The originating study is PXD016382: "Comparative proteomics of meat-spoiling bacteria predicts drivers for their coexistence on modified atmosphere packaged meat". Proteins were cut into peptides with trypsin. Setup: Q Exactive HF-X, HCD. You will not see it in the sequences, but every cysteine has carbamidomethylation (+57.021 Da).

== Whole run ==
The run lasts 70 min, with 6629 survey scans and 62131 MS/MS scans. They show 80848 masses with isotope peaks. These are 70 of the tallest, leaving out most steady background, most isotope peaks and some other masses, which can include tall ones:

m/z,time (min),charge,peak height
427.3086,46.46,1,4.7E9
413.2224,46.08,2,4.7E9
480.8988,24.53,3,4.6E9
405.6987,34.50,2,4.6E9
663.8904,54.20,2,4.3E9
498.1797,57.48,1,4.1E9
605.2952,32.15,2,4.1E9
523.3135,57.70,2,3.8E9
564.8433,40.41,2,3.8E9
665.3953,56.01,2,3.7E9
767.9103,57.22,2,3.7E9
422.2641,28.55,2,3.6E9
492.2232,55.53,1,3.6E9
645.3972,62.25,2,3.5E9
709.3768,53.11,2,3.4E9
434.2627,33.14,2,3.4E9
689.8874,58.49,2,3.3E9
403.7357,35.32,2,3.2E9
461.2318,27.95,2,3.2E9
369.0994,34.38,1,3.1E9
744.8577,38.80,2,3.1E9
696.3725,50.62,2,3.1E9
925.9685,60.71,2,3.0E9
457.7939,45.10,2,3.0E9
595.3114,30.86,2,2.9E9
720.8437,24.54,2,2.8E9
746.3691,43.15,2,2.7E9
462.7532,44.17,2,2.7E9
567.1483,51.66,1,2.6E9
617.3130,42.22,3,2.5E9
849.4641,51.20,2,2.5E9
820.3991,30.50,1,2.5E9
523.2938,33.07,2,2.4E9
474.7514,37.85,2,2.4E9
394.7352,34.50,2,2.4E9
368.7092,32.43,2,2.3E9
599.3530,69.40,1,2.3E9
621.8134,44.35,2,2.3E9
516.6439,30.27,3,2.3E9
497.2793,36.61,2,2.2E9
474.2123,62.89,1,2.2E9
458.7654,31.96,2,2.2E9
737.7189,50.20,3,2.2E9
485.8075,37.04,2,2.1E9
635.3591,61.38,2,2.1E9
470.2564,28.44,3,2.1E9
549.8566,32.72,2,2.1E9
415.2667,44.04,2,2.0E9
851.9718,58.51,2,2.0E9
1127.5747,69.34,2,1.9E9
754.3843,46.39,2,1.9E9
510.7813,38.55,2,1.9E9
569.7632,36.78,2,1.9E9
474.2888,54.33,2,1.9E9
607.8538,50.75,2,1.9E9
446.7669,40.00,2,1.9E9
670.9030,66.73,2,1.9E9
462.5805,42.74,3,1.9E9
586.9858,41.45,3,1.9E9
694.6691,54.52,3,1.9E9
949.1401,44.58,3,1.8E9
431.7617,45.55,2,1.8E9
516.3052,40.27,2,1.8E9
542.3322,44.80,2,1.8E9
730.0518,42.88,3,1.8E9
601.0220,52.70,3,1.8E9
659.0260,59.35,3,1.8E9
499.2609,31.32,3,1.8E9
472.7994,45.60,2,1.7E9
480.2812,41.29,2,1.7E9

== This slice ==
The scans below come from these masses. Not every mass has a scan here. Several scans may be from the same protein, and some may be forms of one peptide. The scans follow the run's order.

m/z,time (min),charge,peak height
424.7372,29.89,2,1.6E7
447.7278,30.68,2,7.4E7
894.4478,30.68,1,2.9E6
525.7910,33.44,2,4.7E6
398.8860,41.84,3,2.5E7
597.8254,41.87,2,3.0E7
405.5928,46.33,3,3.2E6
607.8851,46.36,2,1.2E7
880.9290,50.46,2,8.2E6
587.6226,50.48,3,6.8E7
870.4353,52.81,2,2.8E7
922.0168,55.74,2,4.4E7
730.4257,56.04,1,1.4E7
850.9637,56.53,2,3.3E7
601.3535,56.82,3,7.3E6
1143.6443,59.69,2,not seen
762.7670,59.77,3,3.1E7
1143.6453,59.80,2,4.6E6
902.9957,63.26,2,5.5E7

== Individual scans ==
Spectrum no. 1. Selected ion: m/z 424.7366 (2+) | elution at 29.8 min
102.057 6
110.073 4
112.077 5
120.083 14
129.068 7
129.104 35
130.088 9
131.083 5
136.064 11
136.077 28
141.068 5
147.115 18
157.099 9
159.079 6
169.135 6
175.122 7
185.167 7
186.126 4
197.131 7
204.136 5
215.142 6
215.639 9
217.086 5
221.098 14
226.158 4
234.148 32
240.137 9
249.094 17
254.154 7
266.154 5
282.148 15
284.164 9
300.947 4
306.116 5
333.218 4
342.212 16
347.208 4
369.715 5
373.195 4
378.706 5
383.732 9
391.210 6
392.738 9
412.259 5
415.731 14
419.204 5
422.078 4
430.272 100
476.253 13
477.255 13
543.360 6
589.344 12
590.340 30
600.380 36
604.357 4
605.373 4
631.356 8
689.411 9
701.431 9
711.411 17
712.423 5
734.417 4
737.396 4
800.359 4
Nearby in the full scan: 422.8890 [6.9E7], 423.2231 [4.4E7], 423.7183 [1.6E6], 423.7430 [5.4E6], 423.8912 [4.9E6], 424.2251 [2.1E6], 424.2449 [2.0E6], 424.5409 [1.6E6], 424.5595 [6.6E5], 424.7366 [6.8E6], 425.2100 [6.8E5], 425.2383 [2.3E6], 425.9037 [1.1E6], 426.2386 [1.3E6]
Peptide matches:
#1 M[+15.9949]TGIPVSK 99%
Peak identities:
m/z 147.115: y1
m/z 234.148: y2
m/z 333.218: y3
m/z 430.272: y4
m/z 215.639: y4²⁺
m/z 543.360: y5
m/z 600.380: y6
m/z 701.431: y7
m/z 249.094: b2
m/z 306.116: b3
m/z 419.204: b4
m/z 129.104: y1-H2O
m/z 130.088: y1-NH3
m/z 412.259: y4-H2O
m/z 342.212: y7-H2O²⁺
m/z 221.098: a2
m/z 392.738: precursor-CH4SO²⁺
m/z 415.731: precursor-H2O²⁺
m/z 131.083: int(TG-CO)
m/z 141.068: int(TG-H2O)
m/z 159.079: int(TG)
m/z 169.135: int(PV-CO)
m/z 197.131: int(PV)
m/z 266.154: int(PVS-H2O)
m/z 284.164: int(PVS)

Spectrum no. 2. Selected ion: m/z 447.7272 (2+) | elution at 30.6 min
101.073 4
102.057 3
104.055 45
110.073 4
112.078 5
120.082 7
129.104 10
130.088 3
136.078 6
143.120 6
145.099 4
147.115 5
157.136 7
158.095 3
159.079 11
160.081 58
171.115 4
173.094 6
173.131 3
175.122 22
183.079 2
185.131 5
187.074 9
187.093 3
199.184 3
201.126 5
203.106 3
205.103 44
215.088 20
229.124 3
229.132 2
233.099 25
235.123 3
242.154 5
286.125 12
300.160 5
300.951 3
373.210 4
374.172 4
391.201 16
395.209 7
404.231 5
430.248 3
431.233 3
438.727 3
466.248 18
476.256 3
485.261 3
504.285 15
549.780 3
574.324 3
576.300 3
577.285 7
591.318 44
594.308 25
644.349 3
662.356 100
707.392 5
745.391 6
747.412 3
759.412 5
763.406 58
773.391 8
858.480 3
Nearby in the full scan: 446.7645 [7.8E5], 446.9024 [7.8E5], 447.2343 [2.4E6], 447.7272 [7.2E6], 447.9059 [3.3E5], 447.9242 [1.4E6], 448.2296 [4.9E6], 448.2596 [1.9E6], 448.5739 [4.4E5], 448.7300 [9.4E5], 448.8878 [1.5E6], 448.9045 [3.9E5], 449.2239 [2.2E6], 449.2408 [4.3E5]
Peptide matches:
#1 MTASLSER 99%
Peak identities:
m/z 175.122: y1
m/z 391.201: y3
m/z 504.285: y4
m/z 591.318: y5
m/z 662.356: y6
m/z 763.406: y7
m/z 233.099: b2
m/z 158.095: y1-NH3
m/z 374.172: y3-NH3
m/z 644.349: y6-H2O
m/z 745.391: y7-H2O
m/z 215.088: b2-H2O
m/z 286.125: b3-H2O
m/z 205.103: a2
m/z 145.099: int(TA-CO)
m/z 159.079: int(AS)
m/z 173.094: int(TA)
m/z 173.131: int(SL-CO)
m/z 201.126: int(SL)
m/z 102.057: imm E
m/z 104.055: imm M
Apparently also in the isolation window: DAIQAGYR (2+, m/z 447.23): b2 187.074, b3 300.160, y3 395.209, y4 466.248, y5 594.308, y6 707.392

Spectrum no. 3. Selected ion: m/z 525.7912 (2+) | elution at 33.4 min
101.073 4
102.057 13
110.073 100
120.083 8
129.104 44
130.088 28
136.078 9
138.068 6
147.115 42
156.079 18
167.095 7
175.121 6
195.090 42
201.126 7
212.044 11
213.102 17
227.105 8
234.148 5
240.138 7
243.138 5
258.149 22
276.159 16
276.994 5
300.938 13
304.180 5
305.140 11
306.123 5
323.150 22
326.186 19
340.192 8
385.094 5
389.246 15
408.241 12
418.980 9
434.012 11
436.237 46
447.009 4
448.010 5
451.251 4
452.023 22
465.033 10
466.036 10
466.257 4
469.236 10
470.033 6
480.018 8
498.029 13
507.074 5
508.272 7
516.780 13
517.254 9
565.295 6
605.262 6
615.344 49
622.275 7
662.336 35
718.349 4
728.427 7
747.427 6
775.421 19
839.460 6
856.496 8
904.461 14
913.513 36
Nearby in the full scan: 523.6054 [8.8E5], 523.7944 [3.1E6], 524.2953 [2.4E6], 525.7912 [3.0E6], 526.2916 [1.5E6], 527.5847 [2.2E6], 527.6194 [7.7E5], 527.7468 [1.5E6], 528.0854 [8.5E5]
Peptide matches:
#1 HGQIPELEK 99%
Peak identities:
m/z 147.115: y1
m/z 276.159: y2
m/z 389.246: y3
m/z 615.344: y5
m/z 728.427: y6
m/z 856.496: y7
m/z 913.513: y8
m/z 195.090: b2
m/z 323.150: b3
m/z 436.237: b4
m/z 662.336: b6
m/z 775.421: b7
m/z 904.461: b8
m/z 129.104: y1-H2O
m/z 130.088: y1-NH3
m/z 258.149: y2-H2O
m/z 839.460: y7-NH3
m/z 305.140: b3-H2O
m/z 306.123: b3-NH3
m/z 167.095: a2
m/z 408.241: a4
m/z 747.427: a7
m/z 516.780: precursor-H2O²⁺
m/z 227.105: int(PE)
m/z 243.138: int(EL)
m/z 340.192: int(IPE)
m/z 469.236: int(PELE)
m/z 101.073: imm Q
m/z 102.057: imm E
m/z 110.073: imm H

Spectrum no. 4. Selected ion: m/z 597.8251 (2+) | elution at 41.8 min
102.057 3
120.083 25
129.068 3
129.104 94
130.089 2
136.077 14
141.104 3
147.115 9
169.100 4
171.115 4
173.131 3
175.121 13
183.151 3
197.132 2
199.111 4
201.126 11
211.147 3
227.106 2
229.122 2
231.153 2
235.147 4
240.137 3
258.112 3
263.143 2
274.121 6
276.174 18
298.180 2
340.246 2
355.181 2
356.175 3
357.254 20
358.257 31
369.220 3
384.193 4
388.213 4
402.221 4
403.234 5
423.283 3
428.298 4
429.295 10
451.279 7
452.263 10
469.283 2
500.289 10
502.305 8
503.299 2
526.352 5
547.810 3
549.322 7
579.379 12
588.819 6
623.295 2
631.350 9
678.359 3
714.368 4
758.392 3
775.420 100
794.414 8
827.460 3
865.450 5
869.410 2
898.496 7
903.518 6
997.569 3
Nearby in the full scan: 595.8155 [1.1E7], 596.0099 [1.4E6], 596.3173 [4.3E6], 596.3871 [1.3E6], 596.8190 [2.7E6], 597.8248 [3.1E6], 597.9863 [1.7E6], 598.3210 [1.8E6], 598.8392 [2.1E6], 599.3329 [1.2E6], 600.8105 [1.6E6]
Peptide matches:
#1 GSFKPEFLNR 99%
Peak identities:
m/z 175.121: y1
m/z 549.322: y4
m/z 678.359: y5
m/z 775.420: y6
m/z 388.213: y6²⁺
m/z 903.518: y7
m/z 452.263: y7²⁺
m/z 758.392: y6-NH3
m/z 274.121: b3-H2O
m/z 402.221: b4-H2O
m/z 588.819: precursor-H2O²⁺
m/z 102.057: imm E
m/z 120.083: imm F
Apparently also in the isolation window: DLKKDEPTAYEVLDR (3+, m/z 597.98): b2 229.122, y3 403.234, y4 502.305, y5 631.350, y6 794.414, y7 865.450

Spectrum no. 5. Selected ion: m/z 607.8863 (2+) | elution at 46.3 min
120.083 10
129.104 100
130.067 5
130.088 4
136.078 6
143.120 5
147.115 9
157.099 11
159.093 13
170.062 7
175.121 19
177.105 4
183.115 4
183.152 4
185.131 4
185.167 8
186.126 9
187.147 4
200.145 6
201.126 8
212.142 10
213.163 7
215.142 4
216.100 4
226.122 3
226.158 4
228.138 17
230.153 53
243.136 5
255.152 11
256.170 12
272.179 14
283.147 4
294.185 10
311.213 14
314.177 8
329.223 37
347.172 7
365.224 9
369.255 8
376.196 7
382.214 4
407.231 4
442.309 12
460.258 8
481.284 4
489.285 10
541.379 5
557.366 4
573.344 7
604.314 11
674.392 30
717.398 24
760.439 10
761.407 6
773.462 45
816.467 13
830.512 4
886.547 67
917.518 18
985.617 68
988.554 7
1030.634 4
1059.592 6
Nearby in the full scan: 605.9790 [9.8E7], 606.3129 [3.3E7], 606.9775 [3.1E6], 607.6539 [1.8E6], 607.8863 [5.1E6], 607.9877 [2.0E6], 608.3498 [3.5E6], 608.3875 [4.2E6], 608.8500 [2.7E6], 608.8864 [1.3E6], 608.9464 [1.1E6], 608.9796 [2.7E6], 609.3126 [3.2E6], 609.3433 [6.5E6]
Peptide matches:
#1 TKVIVTLLGDR 99%
Peak identities:
m/z 175.121: y1
m/z 347.172: y3
m/z 460.258: y4
m/z 573.344: y5
m/z 674.392: y6
m/z 773.462: y7
m/z 886.547: y8
m/z 985.617: y9
m/z 557.366: y10²⁺
m/z 230.153: b2
m/z 329.223: b3
m/z 442.309: b4
m/z 541.379: b5
m/z 212.142: b2-H2O
m/z 311.213: b3-H2O
m/z 369.255: b7-H2O²⁺
m/z 183.115: int(VT-H2O)
m/z 185.167: int(VI-CO)
m/z 187.147: int(TL-CO)
m/z 201.126: int(VT)
m/z 213.163: int(VI)
m/z 215.142: int(TL)
Apparently also in the isolation window: GVAATVIDISNR (2+, m/z 608.35): b2 157.099, b3 228.138, y3 376.196, y4 489.285, y5 604.314, y6 717.398, y7 816.467, y8 917.518, y9 988.554, y10 1059.592

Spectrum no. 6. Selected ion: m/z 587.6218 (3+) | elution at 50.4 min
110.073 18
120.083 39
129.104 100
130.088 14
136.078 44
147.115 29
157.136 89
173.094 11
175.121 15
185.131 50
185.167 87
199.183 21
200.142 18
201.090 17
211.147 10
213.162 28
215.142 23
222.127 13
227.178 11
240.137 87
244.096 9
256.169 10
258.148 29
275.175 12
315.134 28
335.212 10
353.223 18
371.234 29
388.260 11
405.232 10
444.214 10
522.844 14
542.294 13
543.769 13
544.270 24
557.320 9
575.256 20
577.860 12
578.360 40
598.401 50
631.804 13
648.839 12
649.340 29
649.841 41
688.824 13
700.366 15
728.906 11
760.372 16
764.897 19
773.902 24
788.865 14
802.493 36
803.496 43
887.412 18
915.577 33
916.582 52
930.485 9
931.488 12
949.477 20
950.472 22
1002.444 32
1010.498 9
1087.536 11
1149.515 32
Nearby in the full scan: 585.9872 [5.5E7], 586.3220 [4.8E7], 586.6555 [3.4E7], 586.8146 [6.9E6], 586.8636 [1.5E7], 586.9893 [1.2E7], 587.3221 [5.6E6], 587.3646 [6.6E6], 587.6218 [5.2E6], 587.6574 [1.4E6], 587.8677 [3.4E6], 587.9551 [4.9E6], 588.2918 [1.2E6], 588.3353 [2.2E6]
Peptide matches:
#1 ALAENLFDSEEHMVR 99%
Peak identities:
m/z 175.121: y1
m/z 405.232: y3
m/z 542.294: y4
m/z 887.412: y7
m/z 444.214: y7²⁺
m/z 1002.444: y8
m/z 1149.515: y9
m/z 575.256: y9²⁺
m/z 631.804: y10²⁺
m/z 688.824: y11²⁺
m/z 788.865: y13²⁺
m/z 185.131: b2
m/z 256.169: b3
m/z 157.136: a2
m/z 315.134: int(AEN)
m/z 110.073: imm H
m/z 120.083: imm F
Apparently also in the isolation window: EKLGFPLLQK (2+, m/z 586.86): y1 147.115, b2 258.148, y2 275.175, b3 371.234, y3 388.260, y5 598.401, y7 802.493, y8 915.577

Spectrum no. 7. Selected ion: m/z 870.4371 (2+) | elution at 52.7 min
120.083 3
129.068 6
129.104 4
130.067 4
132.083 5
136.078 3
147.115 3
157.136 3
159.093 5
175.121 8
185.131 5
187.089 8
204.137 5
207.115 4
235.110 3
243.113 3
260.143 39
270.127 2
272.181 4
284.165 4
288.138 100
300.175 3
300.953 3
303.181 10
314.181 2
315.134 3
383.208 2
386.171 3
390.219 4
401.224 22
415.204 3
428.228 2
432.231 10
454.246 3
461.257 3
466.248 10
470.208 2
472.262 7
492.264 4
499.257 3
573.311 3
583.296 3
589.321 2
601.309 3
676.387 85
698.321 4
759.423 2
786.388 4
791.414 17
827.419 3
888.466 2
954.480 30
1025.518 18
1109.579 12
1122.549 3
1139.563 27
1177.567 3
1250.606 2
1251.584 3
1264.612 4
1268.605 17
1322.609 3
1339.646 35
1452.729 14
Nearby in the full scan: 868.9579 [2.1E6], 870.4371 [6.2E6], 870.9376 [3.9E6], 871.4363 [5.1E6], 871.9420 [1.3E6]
Peptide matches:
#1 TWIAENAYDPIYGAR 99%
Peak identities:
m/z 175.121: y1
m/z 303.181: y3
m/z 466.248: y4
m/z 676.387: y6
m/z 791.414: y7
m/z 954.480: y8
m/z 1025.518: y9
m/z 1139.563: y10
m/z 1268.605: y11
m/z 1339.646: y12
m/z 1452.729: y13
m/z 288.138: b2
m/z 401.224: b3
m/z 472.262: b4
m/z 601.309: b5
m/z 786.388: b7
m/z 1250.606: y11-H2O
m/z 1251.584: y11-NH3
m/z 1322.609: y12-NH3
m/z 270.127: b2-H2O
m/z 383.208: b3-H2O
m/z 454.246: b4-H2O
m/z 583.296: b5-H2O
m/z 698.321: b6-NH3
m/z 260.143: a2
m/z 573.311: a5
m/z 129.068: int(GA)
m/z 157.136: int(IA-CO)
m/z 185.131: int(IA)
m/z 207.115: int(AY-CO)
m/z 235.110: int(AY)
m/z 272.181: int(WI-CO)
m/z 300.175: int(WI)
m/z 315.134: int(AEN)
m/z 386.171: int(AENA)
m/z 136.078: imm Y
m/z 159.093: imm W

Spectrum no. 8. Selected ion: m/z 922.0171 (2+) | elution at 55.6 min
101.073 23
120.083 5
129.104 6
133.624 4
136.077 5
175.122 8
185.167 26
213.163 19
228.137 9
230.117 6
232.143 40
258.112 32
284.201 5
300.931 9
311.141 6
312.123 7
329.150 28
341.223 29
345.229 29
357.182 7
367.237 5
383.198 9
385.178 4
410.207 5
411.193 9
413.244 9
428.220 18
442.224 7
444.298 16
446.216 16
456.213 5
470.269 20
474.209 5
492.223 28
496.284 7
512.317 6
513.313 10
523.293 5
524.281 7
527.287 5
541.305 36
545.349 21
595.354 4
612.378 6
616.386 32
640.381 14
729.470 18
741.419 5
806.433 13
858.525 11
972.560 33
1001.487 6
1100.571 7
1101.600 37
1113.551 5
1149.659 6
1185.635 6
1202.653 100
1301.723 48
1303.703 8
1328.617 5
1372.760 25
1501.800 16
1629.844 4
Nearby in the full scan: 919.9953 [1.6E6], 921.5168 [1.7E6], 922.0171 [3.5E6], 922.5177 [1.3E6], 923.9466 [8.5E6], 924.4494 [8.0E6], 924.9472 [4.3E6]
Peptide matches:
#1 LVQEAVTENEIATVIGR picked at isotope +1 99%
Peak identities:
m/z 175.122: y1
m/z 232.143: y2
m/z 345.229: y3
m/z 444.298: y4
m/z 545.349: y5
m/z 616.386: y6
m/z 729.470: y7
m/z 972.560: y9
m/z 1101.600: y10
m/z 1202.653: y11
m/z 1301.723: y12
m/z 1372.760: y13
m/z 1501.800: y14
m/z 213.163: b2
m/z 341.223: b3
m/z 470.269: b4
m/z 541.305: b5
m/z 640.381: b6
m/z 741.419: b7
m/z 1113.551: b10
m/z 1185.635: y11-NH3
m/z 806.433: y15-H2O²⁺
m/z 523.293: b5-H2O
m/z 524.281: b5-NH3
m/z 185.167: a2
m/z 513.313: a5
m/z 612.378: a6
m/z 228.137: int(VQ)
m/z 230.117: int(QE-CO)
m/z 258.112: int(QE)
m/z 311.141: int(QEA-H2O)
m/z 329.150: int(QEA)
m/z 357.182: int(VQE)
m/z 428.220: int(VQEA)
m/z 101.073: imm Q

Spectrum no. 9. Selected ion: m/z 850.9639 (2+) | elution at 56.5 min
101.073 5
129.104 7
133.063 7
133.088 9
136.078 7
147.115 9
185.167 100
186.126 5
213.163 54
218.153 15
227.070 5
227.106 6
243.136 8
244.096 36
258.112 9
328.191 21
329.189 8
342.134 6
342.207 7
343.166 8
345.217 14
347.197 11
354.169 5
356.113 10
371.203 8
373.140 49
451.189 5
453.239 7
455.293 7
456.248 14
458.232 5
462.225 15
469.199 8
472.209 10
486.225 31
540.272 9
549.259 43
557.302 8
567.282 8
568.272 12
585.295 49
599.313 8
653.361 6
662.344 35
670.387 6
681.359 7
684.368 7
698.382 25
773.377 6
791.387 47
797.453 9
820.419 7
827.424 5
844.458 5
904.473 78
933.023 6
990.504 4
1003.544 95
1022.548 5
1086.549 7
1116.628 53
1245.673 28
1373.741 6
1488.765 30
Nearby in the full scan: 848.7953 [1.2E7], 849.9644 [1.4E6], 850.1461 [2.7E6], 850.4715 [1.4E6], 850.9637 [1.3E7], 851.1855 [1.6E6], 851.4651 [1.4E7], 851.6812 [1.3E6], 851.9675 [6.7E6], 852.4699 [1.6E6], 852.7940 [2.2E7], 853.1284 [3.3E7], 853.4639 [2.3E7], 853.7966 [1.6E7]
Peptide matches:
#1 LVDQEIVLEISDEAK 99%
Peak identities:
m/z 147.115: y1
m/z 218.153: y2
m/z 347.197: y3
m/z 462.225: y4
m/z 549.259: y5
m/z 662.344: y6
m/z 791.387: y7
m/z 904.473: y8
m/z 1003.544: y9
m/z 1116.628: y10
m/z 1245.673: y11
m/z 1373.741: y12
m/z 1488.765: y13
m/z 213.163: b2
m/z 328.191: b3
m/z 456.248: b4
m/z 585.295: b5
m/z 698.382: b6
m/z 797.453: b7
m/z 129.104: y1-H2O
m/z 329.189: y3-H2O
m/z 773.377: y7-H2O
m/z 567.282: b5-H2O
m/z 568.272: b5-NH3
m/z 681.359: b6-NH3
m/z 1022.548: b9-NH3
m/z 185.167: a2
m/z 557.302: a5
m/z 670.387: a6
m/z 243.136: int(EI)
m/z 244.096: int(DQ)
m/z 258.112: int(QE)
m/z 342.207: int(EIV)
m/z 343.166: int(VDQ)
m/z 373.140: int(DQE)
m/z 455.293: int(EIVL)
m/z 472.209: int(VDQE)
m/z 486.225: int(DQEI)
m/z 101.073: imm Q

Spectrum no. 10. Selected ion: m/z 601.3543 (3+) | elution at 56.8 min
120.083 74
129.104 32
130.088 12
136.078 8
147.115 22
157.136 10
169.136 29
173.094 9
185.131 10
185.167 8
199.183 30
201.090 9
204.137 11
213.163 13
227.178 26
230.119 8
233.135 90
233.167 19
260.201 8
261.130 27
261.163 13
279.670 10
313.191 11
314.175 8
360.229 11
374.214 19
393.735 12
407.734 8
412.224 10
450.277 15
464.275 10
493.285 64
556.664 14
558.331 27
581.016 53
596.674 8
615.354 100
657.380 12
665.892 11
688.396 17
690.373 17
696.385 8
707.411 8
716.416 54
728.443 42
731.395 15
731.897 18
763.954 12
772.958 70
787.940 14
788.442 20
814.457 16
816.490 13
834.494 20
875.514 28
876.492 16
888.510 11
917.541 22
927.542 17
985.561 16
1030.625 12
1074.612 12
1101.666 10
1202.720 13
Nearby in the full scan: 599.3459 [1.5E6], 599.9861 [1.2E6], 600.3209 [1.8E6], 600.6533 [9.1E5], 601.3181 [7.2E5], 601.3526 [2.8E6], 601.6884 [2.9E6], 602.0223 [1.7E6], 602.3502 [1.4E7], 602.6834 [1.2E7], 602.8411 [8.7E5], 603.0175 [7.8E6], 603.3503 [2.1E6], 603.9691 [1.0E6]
Peptide matches:
#1 PSKPLGSFLFLGPTGVGK 99%
Peak identities:
m/z 147.115: y1
m/z 204.137: y2
m/z 360.229: y4
m/z 558.331: y6
m/z 279.670: y6²⁺
m/z 615.354: y7
m/z 728.443: y8
m/z 875.514: y9
m/z 313.191: b3
m/z 814.457: b8
m/z 407.734: b8²⁺
m/z 927.542: b9
m/z 464.275: b9²⁺
m/z 1074.612: b10
m/z 129.104: y1-H2O
m/z 130.088: y1-NH3
m/z 688.396: y14-NH3²⁺
m/z 412.224: int(PTGVG)
m/z 120.083: imm F

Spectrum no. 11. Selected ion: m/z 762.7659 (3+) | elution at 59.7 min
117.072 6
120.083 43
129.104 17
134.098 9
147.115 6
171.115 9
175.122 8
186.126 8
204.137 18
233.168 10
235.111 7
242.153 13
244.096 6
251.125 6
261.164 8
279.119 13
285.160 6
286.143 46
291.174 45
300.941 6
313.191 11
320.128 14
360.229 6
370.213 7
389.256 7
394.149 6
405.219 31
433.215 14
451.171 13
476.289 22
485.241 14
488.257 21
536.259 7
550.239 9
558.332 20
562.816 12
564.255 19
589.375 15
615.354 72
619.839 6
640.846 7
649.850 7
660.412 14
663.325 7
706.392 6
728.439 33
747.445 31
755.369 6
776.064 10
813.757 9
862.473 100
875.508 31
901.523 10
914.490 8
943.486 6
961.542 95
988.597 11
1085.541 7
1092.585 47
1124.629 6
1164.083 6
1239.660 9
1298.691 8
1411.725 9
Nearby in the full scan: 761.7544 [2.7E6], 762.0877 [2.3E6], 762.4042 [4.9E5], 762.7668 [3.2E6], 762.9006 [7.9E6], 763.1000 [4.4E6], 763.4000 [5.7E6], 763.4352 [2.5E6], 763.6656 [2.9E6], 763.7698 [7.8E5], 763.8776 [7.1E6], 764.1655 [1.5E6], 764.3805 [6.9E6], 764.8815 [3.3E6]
Relative to scan 10, the neutral mass is about 484.23 Da heavier. The peaks in common include that scan's y1, y2, y4, y6, y7, y8 and y9. Moved by the same mass, divided by the ion's charge: that scan's b8 to 1298.691 (b13 here), b8²⁺ to 649.850 (b13²⁺ here), b9²⁺ to 706.392 (b14²⁺ here).
Peptide matches:
#1 AGLQDPSKPLGSFLFLGPTGVGK 99%
Peak identities:
m/z 147.115: y1
m/z 204.137: y2
m/z 360.229: y4
m/z 558.332: y6
m/z 615.354: y7
m/z 728.439: y8
m/z 875.508: y9
m/z 988.597: y10
m/z 901.523: y18²⁺
m/z 242.153: b3
m/z 370.213: b4
m/z 485.241: b5
m/z 1298.691: b13
m/z 649.850: b13²⁺
m/z 706.392: b14²⁺
m/z 129.104: y1-H2O
m/z 186.126: y2-H2O
m/z 640.846: b13-H2O²⁺
m/z 313.191: int(PSK)
m/z 405.219: int(LGSF)
m/z 120.083: imm F
Apparently also in the isolation window: LGDFMVDSALSTLR (2+, m/z 762.90): b2 171.115, y1 175.122, b3 286.143, y3 389.256, b4 433.215, y4 476.289, b5 564.255, y5 589.375, y6 660.412, b6 663.325, y7 747.445, y8 862.473, y9 961.542, y10 1092.585, y11 1239.660

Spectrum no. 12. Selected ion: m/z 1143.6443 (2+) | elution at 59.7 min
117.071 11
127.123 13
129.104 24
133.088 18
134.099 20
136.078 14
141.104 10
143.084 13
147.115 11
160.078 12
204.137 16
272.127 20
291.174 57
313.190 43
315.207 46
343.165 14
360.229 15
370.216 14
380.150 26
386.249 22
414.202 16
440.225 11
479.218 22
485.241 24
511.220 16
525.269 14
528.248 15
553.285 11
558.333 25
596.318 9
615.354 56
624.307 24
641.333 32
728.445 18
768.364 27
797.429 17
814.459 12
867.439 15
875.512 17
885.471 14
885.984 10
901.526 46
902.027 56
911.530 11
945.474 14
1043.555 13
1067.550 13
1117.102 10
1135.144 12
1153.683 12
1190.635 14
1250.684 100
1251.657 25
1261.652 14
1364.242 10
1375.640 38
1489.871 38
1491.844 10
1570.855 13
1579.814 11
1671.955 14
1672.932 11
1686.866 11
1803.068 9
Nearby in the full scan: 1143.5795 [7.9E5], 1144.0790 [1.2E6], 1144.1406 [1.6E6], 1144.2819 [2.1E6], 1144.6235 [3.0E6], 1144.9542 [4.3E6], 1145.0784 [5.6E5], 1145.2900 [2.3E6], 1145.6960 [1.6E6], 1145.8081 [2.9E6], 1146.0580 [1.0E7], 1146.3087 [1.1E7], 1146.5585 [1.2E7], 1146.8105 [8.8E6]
Same neutral mass as scan 11, at another charge and at about the same time. The peaks in common include scan 11's y1, y2, y4, y6, y7, y8, y9 and y18²⁺.
Peptide matches:
#1 AGLQDPSKPLGSFLFLGPTGVGK 90%
Peak identities:
m/z 147.115: y1
m/z 204.137: y2
m/z 360.229: y4
m/z 558.333: y6
m/z 615.354: y7
m/z 728.445: y8
m/z 875.512: y9
m/z 1489.871: y15
m/z 901.526: y18²⁺
m/z 370.216: b4
m/z 485.241: b5
m/z 797.429: b8
m/z 129.104: y1-H2O
m/z 641.333: b13-NH3²⁺
m/z 313.190: int(PSK)
m/z 414.202: int(GLQD)
m/z 902.027: y18²⁺ 13C

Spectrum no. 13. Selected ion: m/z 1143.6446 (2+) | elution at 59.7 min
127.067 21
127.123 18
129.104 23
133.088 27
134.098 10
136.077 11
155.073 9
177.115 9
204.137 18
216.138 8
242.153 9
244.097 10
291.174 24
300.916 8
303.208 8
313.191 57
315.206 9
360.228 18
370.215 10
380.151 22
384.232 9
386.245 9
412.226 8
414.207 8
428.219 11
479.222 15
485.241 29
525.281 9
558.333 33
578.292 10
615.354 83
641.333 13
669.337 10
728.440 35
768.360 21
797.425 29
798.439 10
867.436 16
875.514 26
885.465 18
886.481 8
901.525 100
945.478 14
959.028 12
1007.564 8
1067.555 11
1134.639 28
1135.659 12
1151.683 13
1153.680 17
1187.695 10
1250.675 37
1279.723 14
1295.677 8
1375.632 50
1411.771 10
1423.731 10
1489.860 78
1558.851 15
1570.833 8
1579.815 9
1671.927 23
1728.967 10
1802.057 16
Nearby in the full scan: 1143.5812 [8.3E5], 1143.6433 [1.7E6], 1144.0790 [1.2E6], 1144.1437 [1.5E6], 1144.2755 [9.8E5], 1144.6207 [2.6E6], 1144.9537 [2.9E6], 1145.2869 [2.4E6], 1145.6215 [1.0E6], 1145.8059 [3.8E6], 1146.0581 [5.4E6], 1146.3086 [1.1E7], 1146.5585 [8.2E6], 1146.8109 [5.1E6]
The same precursor as scan 12 and at about the same time. The peaks in common include that scan's y2, y4, y6, y7, y8, y9, y15 and y18²⁺.
Peptide matches:
#1 AGLQDPSKPLGSFLFLGPTGVGK 99%
Peak identities:
m/z 204.137: y2
m/z 303.208: y3
m/z 360.228: y4
m/z 558.333: y6
m/z 615.354: y7
m/z 728.440: y8
m/z 875.514: y9
m/z 1135.659: y11
m/z 1279.723: y13
m/z 1489.860: y15
m/z 1802.057: y18
m/z 901.525: y18²⁺
m/z 959.028: y19²⁺
m/z 242.153: b3
m/z 370.215: b4
m/z 485.241: b5
m/z 669.337: b7
m/z 797.425: b8
m/z 1007.564: b10
m/z 1411.771: b14
m/z 1558.851: b15
m/z 1671.927: b16
m/z 1728.967: b17
m/z 129.104: y1-H2O
m/z 641.333: b13-NH3²⁺
m/z 1134.639: precursor-H2O²⁺
m/z 216.138: int(SK)
m/z 244.097: int(QD)
m/z 313.191: int(PSK)
m/z 412.226: int(PTGVG)
m/z 414.207: int(GLQD)
m/z 428.219: int(DPSK)

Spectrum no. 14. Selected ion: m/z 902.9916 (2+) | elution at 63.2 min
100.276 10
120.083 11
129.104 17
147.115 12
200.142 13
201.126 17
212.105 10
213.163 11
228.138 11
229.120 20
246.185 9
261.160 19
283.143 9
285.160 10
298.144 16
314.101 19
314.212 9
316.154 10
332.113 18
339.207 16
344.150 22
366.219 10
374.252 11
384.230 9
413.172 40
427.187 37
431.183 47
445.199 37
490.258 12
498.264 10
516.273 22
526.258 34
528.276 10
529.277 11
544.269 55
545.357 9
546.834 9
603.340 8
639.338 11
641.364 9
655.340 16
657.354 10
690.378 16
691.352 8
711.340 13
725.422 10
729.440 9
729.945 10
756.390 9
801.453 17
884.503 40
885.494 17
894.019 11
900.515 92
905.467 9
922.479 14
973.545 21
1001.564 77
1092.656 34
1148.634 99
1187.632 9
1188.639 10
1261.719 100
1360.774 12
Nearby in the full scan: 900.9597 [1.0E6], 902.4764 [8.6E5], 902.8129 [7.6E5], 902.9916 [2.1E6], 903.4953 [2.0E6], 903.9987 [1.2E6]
Peptide matches:
#1 IDDTVLFTPLSLEDVK 99%
Peak identities:
m/z 147.115: y1
m/z 246.185: y2
m/z 490.258: y4
m/z 603.340: y5
m/z 690.378: y6
m/z 900.515: y8
m/z 1001.564: y9
m/z 1148.634: y10
m/z 1261.719: y11
m/z 1360.774: y12
m/z 229.120: b2
m/z 344.150: b3
m/z 445.199: b4
m/z 544.269: b5
m/z 657.354: b6
m/z 905.467: b8
m/z 129.104: y1-H2O
m/z 427.187: b4-H2O
m/z 526.258: b5-H2O
m/z 639.338: b6-H2O
m/z 201.126: a2
m/z 316.154: a3
m/z 516.273: a5
m/z 213.163: int(VL)
m/z 314.101: int(DDT-H2O)
m/z 314.212: int(TVL)
m/z 332.113: int(DDT)
m/z 431.183: int(DDTV)
m/z 655.340: int(PLSLED)
m/z 120.083: imm F

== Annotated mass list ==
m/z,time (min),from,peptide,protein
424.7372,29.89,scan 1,M[+15.9949]TGIPVSK,clpB
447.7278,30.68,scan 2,MTASLSER,clpB
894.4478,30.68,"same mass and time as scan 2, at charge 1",MTASLSER,clpB
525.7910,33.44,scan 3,HGQIPELEK,clpB
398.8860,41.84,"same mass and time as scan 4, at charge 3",GSFKPEFLNR,clpB
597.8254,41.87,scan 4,GSFKPEFLNR,clpB
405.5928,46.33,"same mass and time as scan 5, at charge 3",TKVIVTLLGDR,clpB
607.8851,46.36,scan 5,TKVIVTLLGDR,clpB
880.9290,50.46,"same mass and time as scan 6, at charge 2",ALAENLFDSEEHMVR,clpB
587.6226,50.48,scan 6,ALAENLFDSEEHMVR,clpB
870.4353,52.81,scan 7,TWIAENAYDPIYGAR,clpB
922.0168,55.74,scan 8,LVQEAVTENEIATVIGR picked at isotope +1,clpB
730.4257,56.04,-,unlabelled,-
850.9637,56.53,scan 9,LVDQEIVLEISDEAK,clpB
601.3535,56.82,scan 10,PSKPLGSFLFLGPTGVGK,clpB
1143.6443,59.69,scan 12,AGLQDPSKPLGSFLFLGPTGVGK,clpB
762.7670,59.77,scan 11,AGLQDPSKPLGSFLFLGPTGVGK,clpB
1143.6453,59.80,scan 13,AGLQDPSKPLGSFLFLGPTGVGK,clpB
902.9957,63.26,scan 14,IDDTVLFTPLSLEDVK,clpB

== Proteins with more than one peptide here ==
- Scans 1, 2, 3, 4, 5, 6, 7, 8, 9, 10, 11, 12, 13 and 14: 12 peptides of Chaperone protein ClpB (clpB, A0AAW9JUB3). These scans cover residues 505-513, 532-556, 595-617, 623-637, 755-780, 786-823 and 850-860 of its 872 residues.